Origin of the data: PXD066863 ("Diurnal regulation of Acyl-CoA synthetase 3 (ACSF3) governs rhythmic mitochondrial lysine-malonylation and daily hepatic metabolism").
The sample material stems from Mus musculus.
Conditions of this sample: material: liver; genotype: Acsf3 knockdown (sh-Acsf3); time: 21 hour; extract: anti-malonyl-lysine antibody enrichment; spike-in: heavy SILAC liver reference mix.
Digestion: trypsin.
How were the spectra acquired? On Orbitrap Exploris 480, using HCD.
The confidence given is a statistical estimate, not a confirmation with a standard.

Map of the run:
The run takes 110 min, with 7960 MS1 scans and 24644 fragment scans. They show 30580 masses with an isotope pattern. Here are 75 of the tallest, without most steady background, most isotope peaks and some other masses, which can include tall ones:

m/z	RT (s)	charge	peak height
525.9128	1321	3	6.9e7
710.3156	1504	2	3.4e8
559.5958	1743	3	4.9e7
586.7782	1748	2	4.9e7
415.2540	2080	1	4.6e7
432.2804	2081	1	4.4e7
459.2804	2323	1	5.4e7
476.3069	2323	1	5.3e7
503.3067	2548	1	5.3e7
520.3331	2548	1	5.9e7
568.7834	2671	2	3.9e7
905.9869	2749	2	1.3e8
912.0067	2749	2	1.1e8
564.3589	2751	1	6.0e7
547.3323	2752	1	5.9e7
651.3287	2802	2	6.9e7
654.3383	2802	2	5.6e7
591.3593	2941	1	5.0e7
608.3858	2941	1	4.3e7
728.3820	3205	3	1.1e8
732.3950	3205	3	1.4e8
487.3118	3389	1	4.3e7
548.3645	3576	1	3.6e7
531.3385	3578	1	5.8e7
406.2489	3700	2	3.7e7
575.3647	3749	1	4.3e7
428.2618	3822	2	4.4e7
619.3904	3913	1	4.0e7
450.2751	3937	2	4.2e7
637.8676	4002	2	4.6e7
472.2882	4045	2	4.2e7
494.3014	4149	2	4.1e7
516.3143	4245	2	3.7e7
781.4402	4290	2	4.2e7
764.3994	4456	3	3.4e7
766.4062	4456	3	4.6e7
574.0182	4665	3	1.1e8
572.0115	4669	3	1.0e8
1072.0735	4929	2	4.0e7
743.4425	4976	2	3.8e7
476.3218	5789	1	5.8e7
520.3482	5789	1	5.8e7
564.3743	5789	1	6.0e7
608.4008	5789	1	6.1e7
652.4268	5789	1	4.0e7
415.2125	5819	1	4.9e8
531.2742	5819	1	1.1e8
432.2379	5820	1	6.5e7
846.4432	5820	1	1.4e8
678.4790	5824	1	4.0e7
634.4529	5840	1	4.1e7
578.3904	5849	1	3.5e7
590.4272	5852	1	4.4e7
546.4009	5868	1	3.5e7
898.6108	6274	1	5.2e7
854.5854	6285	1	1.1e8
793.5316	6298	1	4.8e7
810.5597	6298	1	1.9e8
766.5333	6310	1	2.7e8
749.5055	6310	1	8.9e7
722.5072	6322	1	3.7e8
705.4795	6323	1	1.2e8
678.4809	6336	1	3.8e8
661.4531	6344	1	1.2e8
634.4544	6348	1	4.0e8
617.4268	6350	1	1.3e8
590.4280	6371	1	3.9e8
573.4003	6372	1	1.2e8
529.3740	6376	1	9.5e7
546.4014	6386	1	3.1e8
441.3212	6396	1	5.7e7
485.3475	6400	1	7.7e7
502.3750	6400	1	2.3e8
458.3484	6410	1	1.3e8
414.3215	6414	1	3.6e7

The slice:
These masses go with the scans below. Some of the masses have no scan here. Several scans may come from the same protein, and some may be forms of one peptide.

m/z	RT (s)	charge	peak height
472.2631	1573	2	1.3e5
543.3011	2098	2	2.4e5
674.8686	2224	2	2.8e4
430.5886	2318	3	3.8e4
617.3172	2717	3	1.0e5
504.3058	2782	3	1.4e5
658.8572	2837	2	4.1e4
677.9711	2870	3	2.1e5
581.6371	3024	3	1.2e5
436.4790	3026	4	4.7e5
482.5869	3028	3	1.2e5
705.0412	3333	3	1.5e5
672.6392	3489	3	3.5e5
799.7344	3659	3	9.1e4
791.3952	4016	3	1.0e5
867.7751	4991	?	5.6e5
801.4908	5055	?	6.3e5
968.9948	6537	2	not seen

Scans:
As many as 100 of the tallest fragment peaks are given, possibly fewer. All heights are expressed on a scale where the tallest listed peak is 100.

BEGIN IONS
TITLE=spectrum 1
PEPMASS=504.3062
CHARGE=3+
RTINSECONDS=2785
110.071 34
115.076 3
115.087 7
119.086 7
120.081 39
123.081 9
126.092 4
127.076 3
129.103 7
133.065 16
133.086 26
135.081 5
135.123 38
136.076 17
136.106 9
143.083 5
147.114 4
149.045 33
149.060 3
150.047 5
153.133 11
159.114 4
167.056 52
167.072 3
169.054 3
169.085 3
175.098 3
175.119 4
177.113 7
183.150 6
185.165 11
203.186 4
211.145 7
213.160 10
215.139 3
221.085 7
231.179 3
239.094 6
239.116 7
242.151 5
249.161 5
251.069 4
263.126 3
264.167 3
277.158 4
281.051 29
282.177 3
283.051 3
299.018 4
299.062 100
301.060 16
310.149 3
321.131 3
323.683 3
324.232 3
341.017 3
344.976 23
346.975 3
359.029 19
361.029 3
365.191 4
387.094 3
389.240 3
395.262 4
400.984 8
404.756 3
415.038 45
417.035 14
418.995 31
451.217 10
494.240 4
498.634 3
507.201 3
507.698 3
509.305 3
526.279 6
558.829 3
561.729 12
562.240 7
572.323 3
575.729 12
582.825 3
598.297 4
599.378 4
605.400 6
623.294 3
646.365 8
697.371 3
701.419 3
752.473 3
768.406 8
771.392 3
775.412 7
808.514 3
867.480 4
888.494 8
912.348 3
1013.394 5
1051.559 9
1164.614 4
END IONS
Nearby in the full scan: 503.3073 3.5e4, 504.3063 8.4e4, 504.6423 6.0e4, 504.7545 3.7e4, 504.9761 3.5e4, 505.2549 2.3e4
Ions assigned: 110.07 imm(H); 135.12 y1-H2O; 136.08 imm(Y); 136.11 y1-NH3; 153.13 y1; 231.18 b2-NH3; 264.17 y2-H2O; 282.18 y2; 323.68 y5++; 395.26 y3; 498.63 parent-NH3+++; 509.31 y4; 526.28 y8++; 558.83 b9++; 582.83 y9++; 646.37 y5; 775.41 y6; 888.49 y7; 1051.56 y8
Potential peptides:
1. K[+6.0201]LVLYLEHNLEK[+6.0201] | 0.98
Protein: Prosaposin (Psap, Q61207)

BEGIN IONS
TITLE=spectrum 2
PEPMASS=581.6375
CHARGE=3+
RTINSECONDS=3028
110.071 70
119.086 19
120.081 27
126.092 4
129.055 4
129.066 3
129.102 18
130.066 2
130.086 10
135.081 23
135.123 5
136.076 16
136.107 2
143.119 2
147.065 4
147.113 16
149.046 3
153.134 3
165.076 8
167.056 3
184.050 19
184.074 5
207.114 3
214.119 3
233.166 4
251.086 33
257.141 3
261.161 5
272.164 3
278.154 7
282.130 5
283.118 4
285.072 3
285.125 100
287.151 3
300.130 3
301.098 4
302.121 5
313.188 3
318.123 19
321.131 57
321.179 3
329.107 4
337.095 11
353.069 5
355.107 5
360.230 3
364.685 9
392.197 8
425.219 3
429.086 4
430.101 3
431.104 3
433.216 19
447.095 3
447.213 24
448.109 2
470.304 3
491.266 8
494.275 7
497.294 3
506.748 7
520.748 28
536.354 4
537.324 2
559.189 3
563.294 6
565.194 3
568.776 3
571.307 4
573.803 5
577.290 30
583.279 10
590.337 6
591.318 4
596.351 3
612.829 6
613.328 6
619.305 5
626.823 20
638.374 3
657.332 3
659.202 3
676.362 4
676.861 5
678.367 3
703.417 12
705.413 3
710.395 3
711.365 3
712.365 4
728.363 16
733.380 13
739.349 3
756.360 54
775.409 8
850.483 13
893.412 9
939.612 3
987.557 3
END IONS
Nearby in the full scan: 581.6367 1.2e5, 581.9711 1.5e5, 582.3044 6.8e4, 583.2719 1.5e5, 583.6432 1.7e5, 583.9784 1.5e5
Ions assigned: 110.07 imm(H); 120.08 imm(F); 129.10 y1-H2O; 130.09 y1-NH3; 147.11 y1; 214.12 internal-VN; 233.17 internal-FL-CO; 261.16 internal-FL; 278.15 y2; 287.15 b2-NH3; 313.19 internal-VVN; 360.23 internal-FLV; 392.20 y3; 433.22 b3; 447.21 b6++; 491.27 y4; 494.28 y8++; 520.75 b7++; 568.78 b8-NH3++; 577.29 b8++; 590.34 y5; 619.31 b4; 626.82 b9++; 676.36 b10++; 676.86 b10++ 13C; 703.42 y6; 711.37 y11-H2O++; 728.36 a5; 733.38 b11++; 756.36 b5; 850.48 y7; 893.41 b6
Potential peptides:
1. FREWHHFLVVNMK | 0.99
Protein: Phosphatidylethanolamine-binding protein 1 (Pebp1, P70296)

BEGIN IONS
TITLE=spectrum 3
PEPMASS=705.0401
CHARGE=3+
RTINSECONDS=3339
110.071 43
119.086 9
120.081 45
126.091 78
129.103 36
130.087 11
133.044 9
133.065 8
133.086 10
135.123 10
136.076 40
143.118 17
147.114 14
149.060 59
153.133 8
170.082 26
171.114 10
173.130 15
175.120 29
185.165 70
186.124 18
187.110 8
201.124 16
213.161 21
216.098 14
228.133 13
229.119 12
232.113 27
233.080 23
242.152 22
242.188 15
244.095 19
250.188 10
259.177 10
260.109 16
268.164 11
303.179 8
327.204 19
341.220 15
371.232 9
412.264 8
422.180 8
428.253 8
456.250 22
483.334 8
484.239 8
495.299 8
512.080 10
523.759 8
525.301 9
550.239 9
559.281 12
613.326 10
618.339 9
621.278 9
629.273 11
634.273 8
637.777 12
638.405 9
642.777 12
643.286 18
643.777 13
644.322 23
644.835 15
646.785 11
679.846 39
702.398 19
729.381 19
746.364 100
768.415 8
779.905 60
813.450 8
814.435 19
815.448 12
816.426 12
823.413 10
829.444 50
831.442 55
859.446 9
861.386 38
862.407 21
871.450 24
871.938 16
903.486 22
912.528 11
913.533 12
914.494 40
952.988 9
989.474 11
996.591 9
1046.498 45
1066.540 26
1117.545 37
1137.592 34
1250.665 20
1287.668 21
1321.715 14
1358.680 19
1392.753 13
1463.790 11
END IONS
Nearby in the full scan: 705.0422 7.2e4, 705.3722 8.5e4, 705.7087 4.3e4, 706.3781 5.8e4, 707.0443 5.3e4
Ions assigned: 133.04 imm(C(cam)); 175.12 y1; 228.13 internal-VAG; 242.15 b3; 341.22 internal-VAGL; 371.23 internal-VTVA; 422.18 y3; 428.25 a4; 456.25 b4; 523.76 y9++; 525.30 b11-H2O++; 550.24 y4; 559.28 y10++; 644.32 y12++; 679.85 y13++; 729.38 y14++; 746.36 y6; 779.91 y15++; 829.44 y16++; 861.39 y7; 989.47 y8; 996.59 b10; 1046.50 y9; 1117.55 y10; 1287.67 y12; 1358.68 y13
Potential peptides:
1. AGIK[+86.0004]VTVAGLAGKDPVQC[+57.0215]SR | 0.99
Protein: Parkinson disease protein 7 homolog (Park7, Q99LX0)

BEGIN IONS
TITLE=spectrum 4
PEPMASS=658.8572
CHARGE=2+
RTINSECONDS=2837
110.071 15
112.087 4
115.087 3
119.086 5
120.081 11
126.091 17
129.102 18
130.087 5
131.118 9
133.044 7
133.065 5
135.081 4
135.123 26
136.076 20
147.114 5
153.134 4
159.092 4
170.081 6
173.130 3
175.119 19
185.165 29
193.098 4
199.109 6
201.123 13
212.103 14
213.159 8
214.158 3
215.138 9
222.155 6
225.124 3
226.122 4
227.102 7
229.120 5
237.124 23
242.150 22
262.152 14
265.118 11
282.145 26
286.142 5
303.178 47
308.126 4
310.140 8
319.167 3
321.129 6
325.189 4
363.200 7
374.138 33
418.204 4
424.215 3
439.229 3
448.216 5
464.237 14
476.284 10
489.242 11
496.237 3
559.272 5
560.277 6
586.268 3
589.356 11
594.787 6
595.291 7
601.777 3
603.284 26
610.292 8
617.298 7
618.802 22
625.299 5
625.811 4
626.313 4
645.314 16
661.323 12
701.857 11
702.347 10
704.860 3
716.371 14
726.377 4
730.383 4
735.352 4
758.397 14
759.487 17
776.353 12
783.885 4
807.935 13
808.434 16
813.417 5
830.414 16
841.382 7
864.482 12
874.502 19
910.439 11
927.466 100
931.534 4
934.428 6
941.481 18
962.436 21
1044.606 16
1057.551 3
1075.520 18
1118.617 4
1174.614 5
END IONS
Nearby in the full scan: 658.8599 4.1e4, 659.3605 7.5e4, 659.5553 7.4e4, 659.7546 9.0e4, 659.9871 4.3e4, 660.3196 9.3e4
Ions assigned: 112.09 imm(R-NH3); 175.12 y1; 201.12 a2; 229.12 b2; 262.15 y2; 363.20 y3; 476.28 y4; 874.50 y8
Potential peptides:
1. VEK[+86.0004]DGLILTSR | 0.90
Protein: Parkinson disease protein 7 homolog (Park7, Q99LX0)

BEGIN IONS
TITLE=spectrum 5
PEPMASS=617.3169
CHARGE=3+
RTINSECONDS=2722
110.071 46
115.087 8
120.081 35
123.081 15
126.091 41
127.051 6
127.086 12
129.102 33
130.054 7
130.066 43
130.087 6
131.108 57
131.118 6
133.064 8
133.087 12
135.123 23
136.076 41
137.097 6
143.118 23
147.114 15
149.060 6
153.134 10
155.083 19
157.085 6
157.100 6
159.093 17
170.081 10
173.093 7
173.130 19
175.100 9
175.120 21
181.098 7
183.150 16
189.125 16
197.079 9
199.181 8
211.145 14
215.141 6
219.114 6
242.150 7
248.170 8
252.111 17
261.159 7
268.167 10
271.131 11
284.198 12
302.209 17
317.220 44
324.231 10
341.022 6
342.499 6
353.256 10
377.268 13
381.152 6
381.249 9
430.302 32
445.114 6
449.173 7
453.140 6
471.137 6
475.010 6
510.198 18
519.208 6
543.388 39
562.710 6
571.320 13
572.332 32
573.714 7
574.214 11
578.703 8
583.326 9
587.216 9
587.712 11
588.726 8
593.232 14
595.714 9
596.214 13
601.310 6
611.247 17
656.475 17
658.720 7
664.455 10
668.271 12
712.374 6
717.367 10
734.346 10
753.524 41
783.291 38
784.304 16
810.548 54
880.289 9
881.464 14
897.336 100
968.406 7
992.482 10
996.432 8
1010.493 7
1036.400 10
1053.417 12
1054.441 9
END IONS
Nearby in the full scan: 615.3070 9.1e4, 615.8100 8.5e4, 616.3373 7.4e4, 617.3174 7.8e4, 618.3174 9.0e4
Ions assigned: 110.07 imm(H); 129.10 y1-H2O; 130.09 y1-NH3; 147.11 y1; 252.11 b2; 268.17 internal-GPL; 324.23 internal-PLI; 381.15 b3; 381.25 internal-GPLI; 449.17 b8++; 510.20 b4; 583.33 y10-NH3++; 593.23 b5-H2O; 611.25 b5; 668.27 b6; 783.29 b7; 897.34 b8; 1036.40 b10-NH3; 1053.42 b10
Potential peptides:
1. HNEETGDNVGPLIIK[+86.0004]K | 0.95
Protein: CDGSH iron-sulfur domain-containing protein 1 (Cisd1, Q91WS0)

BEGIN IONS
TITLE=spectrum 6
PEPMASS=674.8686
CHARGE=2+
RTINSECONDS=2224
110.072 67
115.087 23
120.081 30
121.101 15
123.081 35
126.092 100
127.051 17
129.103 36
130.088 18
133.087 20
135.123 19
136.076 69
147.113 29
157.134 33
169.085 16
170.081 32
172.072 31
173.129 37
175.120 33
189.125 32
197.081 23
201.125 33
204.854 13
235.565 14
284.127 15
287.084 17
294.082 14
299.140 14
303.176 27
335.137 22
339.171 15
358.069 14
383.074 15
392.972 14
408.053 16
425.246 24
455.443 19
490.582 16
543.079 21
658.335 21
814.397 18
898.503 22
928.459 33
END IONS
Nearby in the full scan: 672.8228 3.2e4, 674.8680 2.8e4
Ions assigned: no assignments
Potential peptides: unidentified

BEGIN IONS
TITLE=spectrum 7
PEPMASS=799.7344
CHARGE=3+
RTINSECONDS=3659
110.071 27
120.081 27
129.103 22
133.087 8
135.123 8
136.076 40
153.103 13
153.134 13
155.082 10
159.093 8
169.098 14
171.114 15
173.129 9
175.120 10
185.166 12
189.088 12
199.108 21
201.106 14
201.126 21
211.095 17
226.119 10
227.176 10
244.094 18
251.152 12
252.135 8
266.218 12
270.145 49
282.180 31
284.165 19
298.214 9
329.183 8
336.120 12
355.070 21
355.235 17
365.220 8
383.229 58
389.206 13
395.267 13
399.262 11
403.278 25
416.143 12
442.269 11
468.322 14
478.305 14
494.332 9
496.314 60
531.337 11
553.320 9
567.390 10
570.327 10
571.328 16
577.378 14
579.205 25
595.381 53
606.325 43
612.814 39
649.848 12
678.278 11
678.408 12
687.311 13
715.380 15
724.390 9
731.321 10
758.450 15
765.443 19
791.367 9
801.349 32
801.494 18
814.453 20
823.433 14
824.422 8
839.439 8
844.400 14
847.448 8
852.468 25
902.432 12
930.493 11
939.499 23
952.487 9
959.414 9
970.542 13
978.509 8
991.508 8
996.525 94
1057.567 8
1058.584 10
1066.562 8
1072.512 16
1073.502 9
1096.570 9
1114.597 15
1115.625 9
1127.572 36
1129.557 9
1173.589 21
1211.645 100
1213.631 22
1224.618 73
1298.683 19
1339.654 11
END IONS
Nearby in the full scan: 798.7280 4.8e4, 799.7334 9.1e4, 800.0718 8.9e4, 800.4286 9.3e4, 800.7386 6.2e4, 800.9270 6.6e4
Ions assigned: 110.07 imm(H); 120.08 imm(F); 135.12 y1-H2O; 136.08 imm(Y); 153.13 y1; 169.10 internal-PA; 171.11 a2; 199.11 b2; 227.18 internal-LI; 244.09 internal-DQ; 251.15 internal-HL; 252.14 b3-H2O; 266.22 y2; 270.15 b3; 282.18 internal-PAL; 298.21 internal-ALI; 336.12 internal-YGD; 355.24 a4; 365.22 b4-H2O; 383.23 b4; 395.27 internal-PALI; 403.28 y3; 416.14 internal-GDQD; 468.32 a5; 478.31 b5-H2O; 496.31 b5; 531.34 y4; 567.39 a6; 577.38 b6-H2O; 595.38 b6; 612.81 y11++; 678.41 y5; 758.45 b7; 765.44 y6; 852.47 y7; 930.49 b9; 939.50 y8; 978.51 y9-H2O; 996.53 y9; 1127.57 y10; 1173.59 b11; 1224.62 y11; 1339.65 y12
Potential peptides:
1. TPALIVYGDQDPMGSSSFQHLK[+6.0201] | 0.99
Protein: Putative protein-lysine deacylase ABHD14B (Abhd14b, Q8VCR7)

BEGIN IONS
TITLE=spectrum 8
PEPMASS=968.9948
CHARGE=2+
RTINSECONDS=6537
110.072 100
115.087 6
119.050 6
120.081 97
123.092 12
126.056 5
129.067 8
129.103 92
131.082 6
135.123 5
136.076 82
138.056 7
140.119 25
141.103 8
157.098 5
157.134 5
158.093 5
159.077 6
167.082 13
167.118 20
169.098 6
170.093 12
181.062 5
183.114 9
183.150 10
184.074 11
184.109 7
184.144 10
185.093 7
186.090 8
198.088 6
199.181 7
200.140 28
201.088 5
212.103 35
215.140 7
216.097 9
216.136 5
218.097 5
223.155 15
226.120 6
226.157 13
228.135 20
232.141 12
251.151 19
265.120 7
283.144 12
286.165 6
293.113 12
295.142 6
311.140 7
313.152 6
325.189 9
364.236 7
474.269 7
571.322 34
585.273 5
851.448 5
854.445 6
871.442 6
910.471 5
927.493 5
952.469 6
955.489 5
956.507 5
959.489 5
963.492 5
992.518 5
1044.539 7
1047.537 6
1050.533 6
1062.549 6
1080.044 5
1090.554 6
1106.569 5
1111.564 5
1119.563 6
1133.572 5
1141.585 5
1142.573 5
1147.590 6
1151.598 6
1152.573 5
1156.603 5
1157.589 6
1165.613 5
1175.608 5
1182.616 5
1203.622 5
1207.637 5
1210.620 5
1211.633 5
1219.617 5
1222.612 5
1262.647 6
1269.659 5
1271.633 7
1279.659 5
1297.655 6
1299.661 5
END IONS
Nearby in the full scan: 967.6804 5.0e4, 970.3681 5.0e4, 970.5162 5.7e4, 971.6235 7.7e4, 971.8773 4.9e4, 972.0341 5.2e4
Ions assigned: no assignments
Potential peptides: none found

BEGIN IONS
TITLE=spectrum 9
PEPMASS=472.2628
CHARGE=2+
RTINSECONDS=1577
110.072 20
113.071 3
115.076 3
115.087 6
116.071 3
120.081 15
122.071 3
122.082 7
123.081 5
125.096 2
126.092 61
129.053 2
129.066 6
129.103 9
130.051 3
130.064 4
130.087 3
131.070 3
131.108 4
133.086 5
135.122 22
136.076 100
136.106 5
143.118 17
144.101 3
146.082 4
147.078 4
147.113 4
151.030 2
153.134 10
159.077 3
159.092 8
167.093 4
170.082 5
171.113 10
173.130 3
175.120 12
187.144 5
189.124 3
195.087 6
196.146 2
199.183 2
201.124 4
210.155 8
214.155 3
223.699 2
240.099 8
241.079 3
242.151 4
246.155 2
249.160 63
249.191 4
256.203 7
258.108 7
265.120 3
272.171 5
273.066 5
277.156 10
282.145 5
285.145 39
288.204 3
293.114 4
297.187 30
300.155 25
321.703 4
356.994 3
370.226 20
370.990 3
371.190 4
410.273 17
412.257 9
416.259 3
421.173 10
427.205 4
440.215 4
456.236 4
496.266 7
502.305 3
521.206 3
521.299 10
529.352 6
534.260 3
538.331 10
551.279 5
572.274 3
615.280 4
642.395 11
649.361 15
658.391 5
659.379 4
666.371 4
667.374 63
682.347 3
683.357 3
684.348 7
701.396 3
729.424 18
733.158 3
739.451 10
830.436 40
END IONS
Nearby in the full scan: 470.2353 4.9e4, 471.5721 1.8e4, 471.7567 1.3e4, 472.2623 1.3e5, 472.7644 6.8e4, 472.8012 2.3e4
Ions assigned: 135.12 y1-H2O; 136.08 imm(Y); 136.11 y1-NH3; 153.13 y1; 210.16 y2; 249.16 a2; 277.16 b2; 297.19 y3; 410.27 y4; 421.17 internal-YEQ; 521.30 y5-NH3; 534.26 b4; 538.33 y5; 649.36 y6-H2O; 667.37 y6; 830.44 y7
Potential peptides:
1. LYEQLSGK[+6.0201] | 0.99
Protein: Phosphatidylethanolamine-binding protein 1 (Pebp1, P70296)

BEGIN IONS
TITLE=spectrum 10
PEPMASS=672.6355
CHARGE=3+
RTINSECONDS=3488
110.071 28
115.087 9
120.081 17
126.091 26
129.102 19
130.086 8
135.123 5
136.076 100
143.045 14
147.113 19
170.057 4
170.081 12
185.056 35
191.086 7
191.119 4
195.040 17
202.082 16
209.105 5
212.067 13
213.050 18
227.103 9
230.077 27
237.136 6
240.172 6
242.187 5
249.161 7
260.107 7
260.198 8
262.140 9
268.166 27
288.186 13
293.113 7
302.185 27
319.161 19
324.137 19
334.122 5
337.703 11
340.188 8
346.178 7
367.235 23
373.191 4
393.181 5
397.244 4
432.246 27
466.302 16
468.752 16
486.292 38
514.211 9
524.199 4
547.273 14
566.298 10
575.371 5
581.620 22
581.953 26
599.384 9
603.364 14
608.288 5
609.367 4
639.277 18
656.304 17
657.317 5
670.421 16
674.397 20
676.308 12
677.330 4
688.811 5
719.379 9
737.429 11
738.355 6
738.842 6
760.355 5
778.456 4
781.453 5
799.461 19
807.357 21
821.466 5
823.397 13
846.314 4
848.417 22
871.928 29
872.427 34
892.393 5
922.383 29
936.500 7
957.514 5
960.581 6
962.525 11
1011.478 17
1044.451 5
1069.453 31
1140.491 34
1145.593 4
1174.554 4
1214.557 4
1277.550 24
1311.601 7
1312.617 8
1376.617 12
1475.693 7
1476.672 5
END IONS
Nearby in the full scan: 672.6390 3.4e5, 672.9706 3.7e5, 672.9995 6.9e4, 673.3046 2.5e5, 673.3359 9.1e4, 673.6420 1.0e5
Ions assigned: 110.07 imm(H); 120.08 imm(F); 129.10 y1-H2O; 130.09 y1-NH3; 147.11 y1; 202.08 a2; 212.07 b2-H2O; 213.05 b2-NH3; 230.08 b2; 262.14 y2; 319.16 y3; 432.25 y4; 524.20 b4-NH3; 547.27 y5; 639.28 y11++; 688.81 y12++; 807.36 y7; 922.38 y8; 1069.45 y9; 1140.49 y10; 1277.55 y11; 1376.62 y12; 1475.69 y13
Potential peptides:
1. DNPK[+86.0004]VVHAFDMEDLGDK | 0.90
Protein: CDGSH iron-sulfur domain-containing protein 1 (Cisd1, Q91WS0)

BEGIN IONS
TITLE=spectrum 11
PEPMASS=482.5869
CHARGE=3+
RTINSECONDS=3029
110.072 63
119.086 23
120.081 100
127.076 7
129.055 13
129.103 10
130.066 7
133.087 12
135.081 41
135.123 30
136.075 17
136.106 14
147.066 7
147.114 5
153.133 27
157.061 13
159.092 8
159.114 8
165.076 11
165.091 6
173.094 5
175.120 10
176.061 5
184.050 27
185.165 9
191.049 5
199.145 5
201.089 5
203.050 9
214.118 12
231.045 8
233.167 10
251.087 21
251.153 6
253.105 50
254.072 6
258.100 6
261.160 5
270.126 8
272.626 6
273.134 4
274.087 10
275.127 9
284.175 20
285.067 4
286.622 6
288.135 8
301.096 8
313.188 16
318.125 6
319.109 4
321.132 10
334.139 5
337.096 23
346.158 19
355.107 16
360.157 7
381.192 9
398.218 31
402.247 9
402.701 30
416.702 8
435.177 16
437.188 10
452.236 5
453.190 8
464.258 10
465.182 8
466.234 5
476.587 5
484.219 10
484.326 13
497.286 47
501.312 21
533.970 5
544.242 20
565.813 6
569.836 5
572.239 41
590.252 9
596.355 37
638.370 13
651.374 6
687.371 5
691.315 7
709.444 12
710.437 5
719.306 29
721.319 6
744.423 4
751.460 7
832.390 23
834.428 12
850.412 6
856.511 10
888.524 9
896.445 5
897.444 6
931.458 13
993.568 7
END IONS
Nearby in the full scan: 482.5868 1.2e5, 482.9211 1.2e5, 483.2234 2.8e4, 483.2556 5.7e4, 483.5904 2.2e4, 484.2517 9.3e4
Ions assigned: 110.07 imm(H); 120.08 imm(F); 135.12 y1-H2O; 136.11 y1-NH3; 153.13 y1; 159.09 imm(W); 199.15 internal-VV; 214.12 internal-VN; 233.17 internal-FL-CO; 261.16 internal-FL; 275.13 internal-HH; 284.18 y2; 286.62 b4-H2O++; 288.14 a2; 313.19 internal-VVN; 360.16 b5-H2O++; 381.19 y3-NH3; 398.22 y3; 416.70 b6-H2O++; 435.18 b3-H2O; 453.19 b3; 466.23 b7-H2O++; 476.59 parent-H2O+++; 497.29 y4; 565.81 y9++; 572.24 b4-H2O; 590.25 b4; 596.36 y5; 709.44 y6; 719.31 b5-H2O; 832.39 b6-H2O; 850.41 b6; 856.51 y7; 931.46 b7-H2O; 993.57 y8
Potential peptides:
1. EWHHFLVVNMK[+6.0201] | 0.99
Protein: Phosphatidylethanolamine-binding protein 1 (Pebp1, P70296) (or a close relative)

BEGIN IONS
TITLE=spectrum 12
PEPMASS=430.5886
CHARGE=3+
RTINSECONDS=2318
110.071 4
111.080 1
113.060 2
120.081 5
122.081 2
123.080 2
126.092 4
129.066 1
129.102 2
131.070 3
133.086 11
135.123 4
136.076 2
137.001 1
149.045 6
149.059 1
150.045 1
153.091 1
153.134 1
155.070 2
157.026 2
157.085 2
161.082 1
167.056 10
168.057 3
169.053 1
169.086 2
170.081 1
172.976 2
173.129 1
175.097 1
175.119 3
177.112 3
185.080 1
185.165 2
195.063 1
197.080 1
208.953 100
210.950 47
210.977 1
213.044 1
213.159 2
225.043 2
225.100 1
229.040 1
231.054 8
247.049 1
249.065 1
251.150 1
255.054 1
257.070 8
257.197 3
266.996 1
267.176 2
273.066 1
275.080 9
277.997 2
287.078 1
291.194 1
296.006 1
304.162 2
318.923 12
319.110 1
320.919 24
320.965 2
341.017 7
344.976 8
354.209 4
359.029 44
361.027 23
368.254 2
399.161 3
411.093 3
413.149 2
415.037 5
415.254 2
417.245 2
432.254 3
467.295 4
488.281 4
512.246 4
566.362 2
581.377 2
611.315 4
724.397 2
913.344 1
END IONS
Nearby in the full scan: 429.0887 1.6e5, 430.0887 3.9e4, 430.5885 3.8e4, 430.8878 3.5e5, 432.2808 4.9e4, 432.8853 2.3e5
Ions assigned: 110.07 imm(H); 135.12 y1-H2O; 153.13 y1; 267.18 y2; 354.21 y3; 399.16 b4; 467.30 y4; 512.25 b5; 566.36 y5; 611.32 b6; 724.40 b7
Potential peptides:
1. SSSHIVLVISNK[+6.0201] | 0.90
Protein: Trifunctional purine biosynthetic protein adenosine-3 (Gart, Q64737)

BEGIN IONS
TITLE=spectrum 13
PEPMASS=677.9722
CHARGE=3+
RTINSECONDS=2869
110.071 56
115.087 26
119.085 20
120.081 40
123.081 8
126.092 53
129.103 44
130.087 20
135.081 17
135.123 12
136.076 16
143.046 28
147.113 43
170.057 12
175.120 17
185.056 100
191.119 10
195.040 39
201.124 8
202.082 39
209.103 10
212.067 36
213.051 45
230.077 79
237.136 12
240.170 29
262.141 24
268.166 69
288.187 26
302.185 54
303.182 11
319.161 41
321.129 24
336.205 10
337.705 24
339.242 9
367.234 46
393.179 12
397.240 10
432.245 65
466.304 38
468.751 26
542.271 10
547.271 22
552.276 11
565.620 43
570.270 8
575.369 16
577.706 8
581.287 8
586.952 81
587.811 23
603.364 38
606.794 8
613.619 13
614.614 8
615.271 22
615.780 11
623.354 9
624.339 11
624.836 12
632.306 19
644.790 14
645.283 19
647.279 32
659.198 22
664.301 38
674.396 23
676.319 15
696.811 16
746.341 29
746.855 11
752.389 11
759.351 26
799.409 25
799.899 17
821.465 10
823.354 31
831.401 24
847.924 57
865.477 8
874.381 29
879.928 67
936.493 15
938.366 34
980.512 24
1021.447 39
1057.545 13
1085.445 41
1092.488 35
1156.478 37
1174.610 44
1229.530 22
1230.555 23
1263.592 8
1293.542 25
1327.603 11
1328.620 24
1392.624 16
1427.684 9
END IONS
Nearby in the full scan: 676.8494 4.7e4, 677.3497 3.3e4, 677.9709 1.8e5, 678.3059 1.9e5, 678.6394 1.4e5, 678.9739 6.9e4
Relative to scan 10, this peptide measures about 16.01 Da heavier. Recurring here: that scan's b2, y1, y2, y3, y4 and y5. Shifted by that mass, divided by the ion's charge: that scan's y7 to 823.35, y9 to 1085.45, y10 to 1156.48, y11 to 1293.54, y11++ to 647.28.
Ions assigned: 110.07 imm(H); 120.08 imm(F); 129.10 y1-H2O; 130.09 y1-NH3; 147.11 y1; 202.08 a2; 212.07 b2-H2O; 213.05 b2-NH3; 230.08 b2; 262.14 y2; 319.16 y3; 336.21 internal-VVH; 432.25 y4; 547.27 y5; 615.27 y11-CH4SO++; 647.28 y11++; 676.32 y6; 696.81 y12++; 746.34 y13++; 759.35 y7-CH4SO; 823.35 y7; 874.38 y8-CH4SO; 938.37 y8; 1021.45 y9-CH4SO; 1085.45 y9; 1092.49 y10-CH4SO; 1156.48 y10; 1293.54 y11; 1328.62 y12-CH4SO; 1392.62 y12; 1427.68 y13-CH4SO
Potential peptides:
1. DNPK[+86.0004]VVHAFDM[+15.9949]EDLGDK | 0.99
Protein: CDGSH iron-sulfur domain-containing protein 1 (Cisd1, Q91WS0)

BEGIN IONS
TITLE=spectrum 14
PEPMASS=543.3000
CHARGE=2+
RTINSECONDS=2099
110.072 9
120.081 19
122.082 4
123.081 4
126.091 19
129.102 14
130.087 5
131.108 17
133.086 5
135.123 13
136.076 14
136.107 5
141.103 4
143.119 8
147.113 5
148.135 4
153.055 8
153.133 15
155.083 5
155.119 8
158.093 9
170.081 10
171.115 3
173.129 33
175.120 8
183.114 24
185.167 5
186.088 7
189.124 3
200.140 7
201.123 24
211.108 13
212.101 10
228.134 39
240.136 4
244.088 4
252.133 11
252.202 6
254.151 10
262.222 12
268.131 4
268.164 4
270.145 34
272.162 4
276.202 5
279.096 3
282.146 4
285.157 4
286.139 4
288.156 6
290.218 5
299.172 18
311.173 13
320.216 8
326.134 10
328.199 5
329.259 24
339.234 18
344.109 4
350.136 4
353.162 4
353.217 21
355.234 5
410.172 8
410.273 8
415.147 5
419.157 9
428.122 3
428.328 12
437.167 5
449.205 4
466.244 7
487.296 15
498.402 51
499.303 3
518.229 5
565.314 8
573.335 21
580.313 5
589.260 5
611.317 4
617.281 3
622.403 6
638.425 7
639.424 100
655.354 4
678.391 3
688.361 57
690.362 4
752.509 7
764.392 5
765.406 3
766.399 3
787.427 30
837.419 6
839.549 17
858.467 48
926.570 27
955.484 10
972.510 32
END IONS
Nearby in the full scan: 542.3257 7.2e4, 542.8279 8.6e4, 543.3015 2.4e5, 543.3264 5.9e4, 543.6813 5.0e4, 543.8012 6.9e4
Ions assigned: 135.12 y1-H2O; 136.08 imm(Y); 136.11 y1-NH3; 153.13 y1; 200.14 a2; 211.11 b2-NH3; 228.13 b2; 252.20 y2; 282.15 b3-NH3; 285.16 internal-NAV; 286.14 internal-AVD; 299.17 b3; 339.23 y3; 350.14 internal-DYA; 410.27 y4; 437.17 internal-DYAS; 449.21 internal-AVDY; 573.34 y5; 688.36 y6; 787.43 y7; 858.47 y8; 955.48 y9-NH3; 972.51 y9
Potential peptides:
1. INAVDYASVK[+6.0201] | 0.99
Protein: Putative protein-lysine deacylase ABHD14B (Abhd14b, Q8VCR7)

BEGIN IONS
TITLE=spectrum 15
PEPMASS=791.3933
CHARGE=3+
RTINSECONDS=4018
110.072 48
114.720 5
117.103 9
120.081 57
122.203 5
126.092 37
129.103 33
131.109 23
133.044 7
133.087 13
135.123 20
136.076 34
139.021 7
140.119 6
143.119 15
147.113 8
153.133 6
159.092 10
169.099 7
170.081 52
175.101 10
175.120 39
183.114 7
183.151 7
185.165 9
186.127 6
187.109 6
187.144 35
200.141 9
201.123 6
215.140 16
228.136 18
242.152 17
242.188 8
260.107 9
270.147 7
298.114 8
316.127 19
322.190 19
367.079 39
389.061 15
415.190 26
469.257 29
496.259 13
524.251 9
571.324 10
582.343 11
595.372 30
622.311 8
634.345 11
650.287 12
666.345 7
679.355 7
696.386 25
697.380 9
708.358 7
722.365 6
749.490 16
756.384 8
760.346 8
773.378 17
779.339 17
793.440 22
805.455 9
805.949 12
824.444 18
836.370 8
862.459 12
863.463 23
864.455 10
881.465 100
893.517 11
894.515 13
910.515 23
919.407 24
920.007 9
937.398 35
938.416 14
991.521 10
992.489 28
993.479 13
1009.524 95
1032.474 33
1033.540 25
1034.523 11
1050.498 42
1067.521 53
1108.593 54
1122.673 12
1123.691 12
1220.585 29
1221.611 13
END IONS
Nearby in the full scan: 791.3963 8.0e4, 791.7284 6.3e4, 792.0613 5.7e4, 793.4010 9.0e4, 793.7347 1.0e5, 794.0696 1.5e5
Ions assigned: 110.07 imm(H); 120.08 imm(F); 175.12 y1; 187.14 internal-TI-CO; 200.14 internal-VQ-CO; 215.14 internal-TI; 228.14 internal-VQ; 242.15 a3; 270.15 b3; 322.19 y2; 469.26 y3; 582.34 y4; 650.29 b6; 679.36 y5-NH3; 696.39 y5; 779.34 b7; 824.44 y6; 881.47 y7; 937.40 b9; 992.49 y8-NH3; 1009.52 y8; 1032.47 b10-H2O; 1050.50 b10; 1108.59 y9
Potential peptides:
1. [+42.0106]-AGVDQHEGTIK[+86.0004]VQGQNLFFR | 0.99
Protein: a variant or close relative of Putative protein-lysine deacylase ABHD14B (Abhd14b, Q8VCR7)

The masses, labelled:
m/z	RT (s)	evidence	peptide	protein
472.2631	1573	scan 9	LYEQLSGK[+6.0201]	Pebp1
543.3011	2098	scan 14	INAVDYASVK[+6.0201]	Abhd14b
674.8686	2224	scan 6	no label	-
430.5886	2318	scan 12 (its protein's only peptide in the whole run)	SSSHIVLVISNK[+6.0201]	Gart (rests on one peptide)
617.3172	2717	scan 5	HNEETGDNVGPLIIK[+86.0004]K	Cisd1
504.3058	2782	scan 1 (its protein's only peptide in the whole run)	K[+6.0201]LVLYLEHNLEK[+6.0201]	Psap (rests on one peptide)
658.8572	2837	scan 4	VEK[+86.0004]DGLILTSR	Park7
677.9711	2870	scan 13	DNPK[+86.0004]VVHAFDM[+15.9949]EDLGDK	Cisd1
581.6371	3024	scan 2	FREWHHFLVVNMK	Pebp1
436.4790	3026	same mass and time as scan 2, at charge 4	FREWHHFLVVNMK	Pebp1
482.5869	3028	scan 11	EWHHFLVVNMK[+6.0201]	Pebp1 (or a close relative)
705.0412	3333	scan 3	AGIK[+86.0004]VTVAGLAGKDPVQC[+57.0215]SR	Park7
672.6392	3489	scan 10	DNPK[+86.0004]VVHAFDMEDLGDK	Cisd1
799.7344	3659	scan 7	TPALIVYGDQDPMGSSSFQHLK[+6.0201]	Abhd14b
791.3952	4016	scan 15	[+42.0106]-AGVDQHEGTIK[+86.0004]VQGQNLFFR	a variant or close relative of Abhd14b
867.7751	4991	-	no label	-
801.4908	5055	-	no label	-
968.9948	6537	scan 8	no label	-

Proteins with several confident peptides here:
- Scans 2, 9 and 11: 3 peptides of Phosphatidylethanolamine-binding protein 1 (Pebp1, P70296). These scans cover residues 81-93 and 180-187 of its 187 residues. 1 of the peptides could also come from a close relative.
- Scans 3 and 4: 2 peptides of Parkinson disease protein 7 homolog (Park7, Q99LX0). These scans cover residues 29-48 and 146-156 of its 189 residues.
- Scans 5, 10 and 13: 2 peptides of CDGSH iron-sulfur domain-containing protein 1 (Cisd1, Q91WS0). These scans cover residues 52-68 and 90-105 of its 108 residues.
- Scans 7, 14 and 15: 3 peptides of Putative protein-lysine deacylase ABHD14B (Abhd14b, Q8VCR7) or of its close relatives.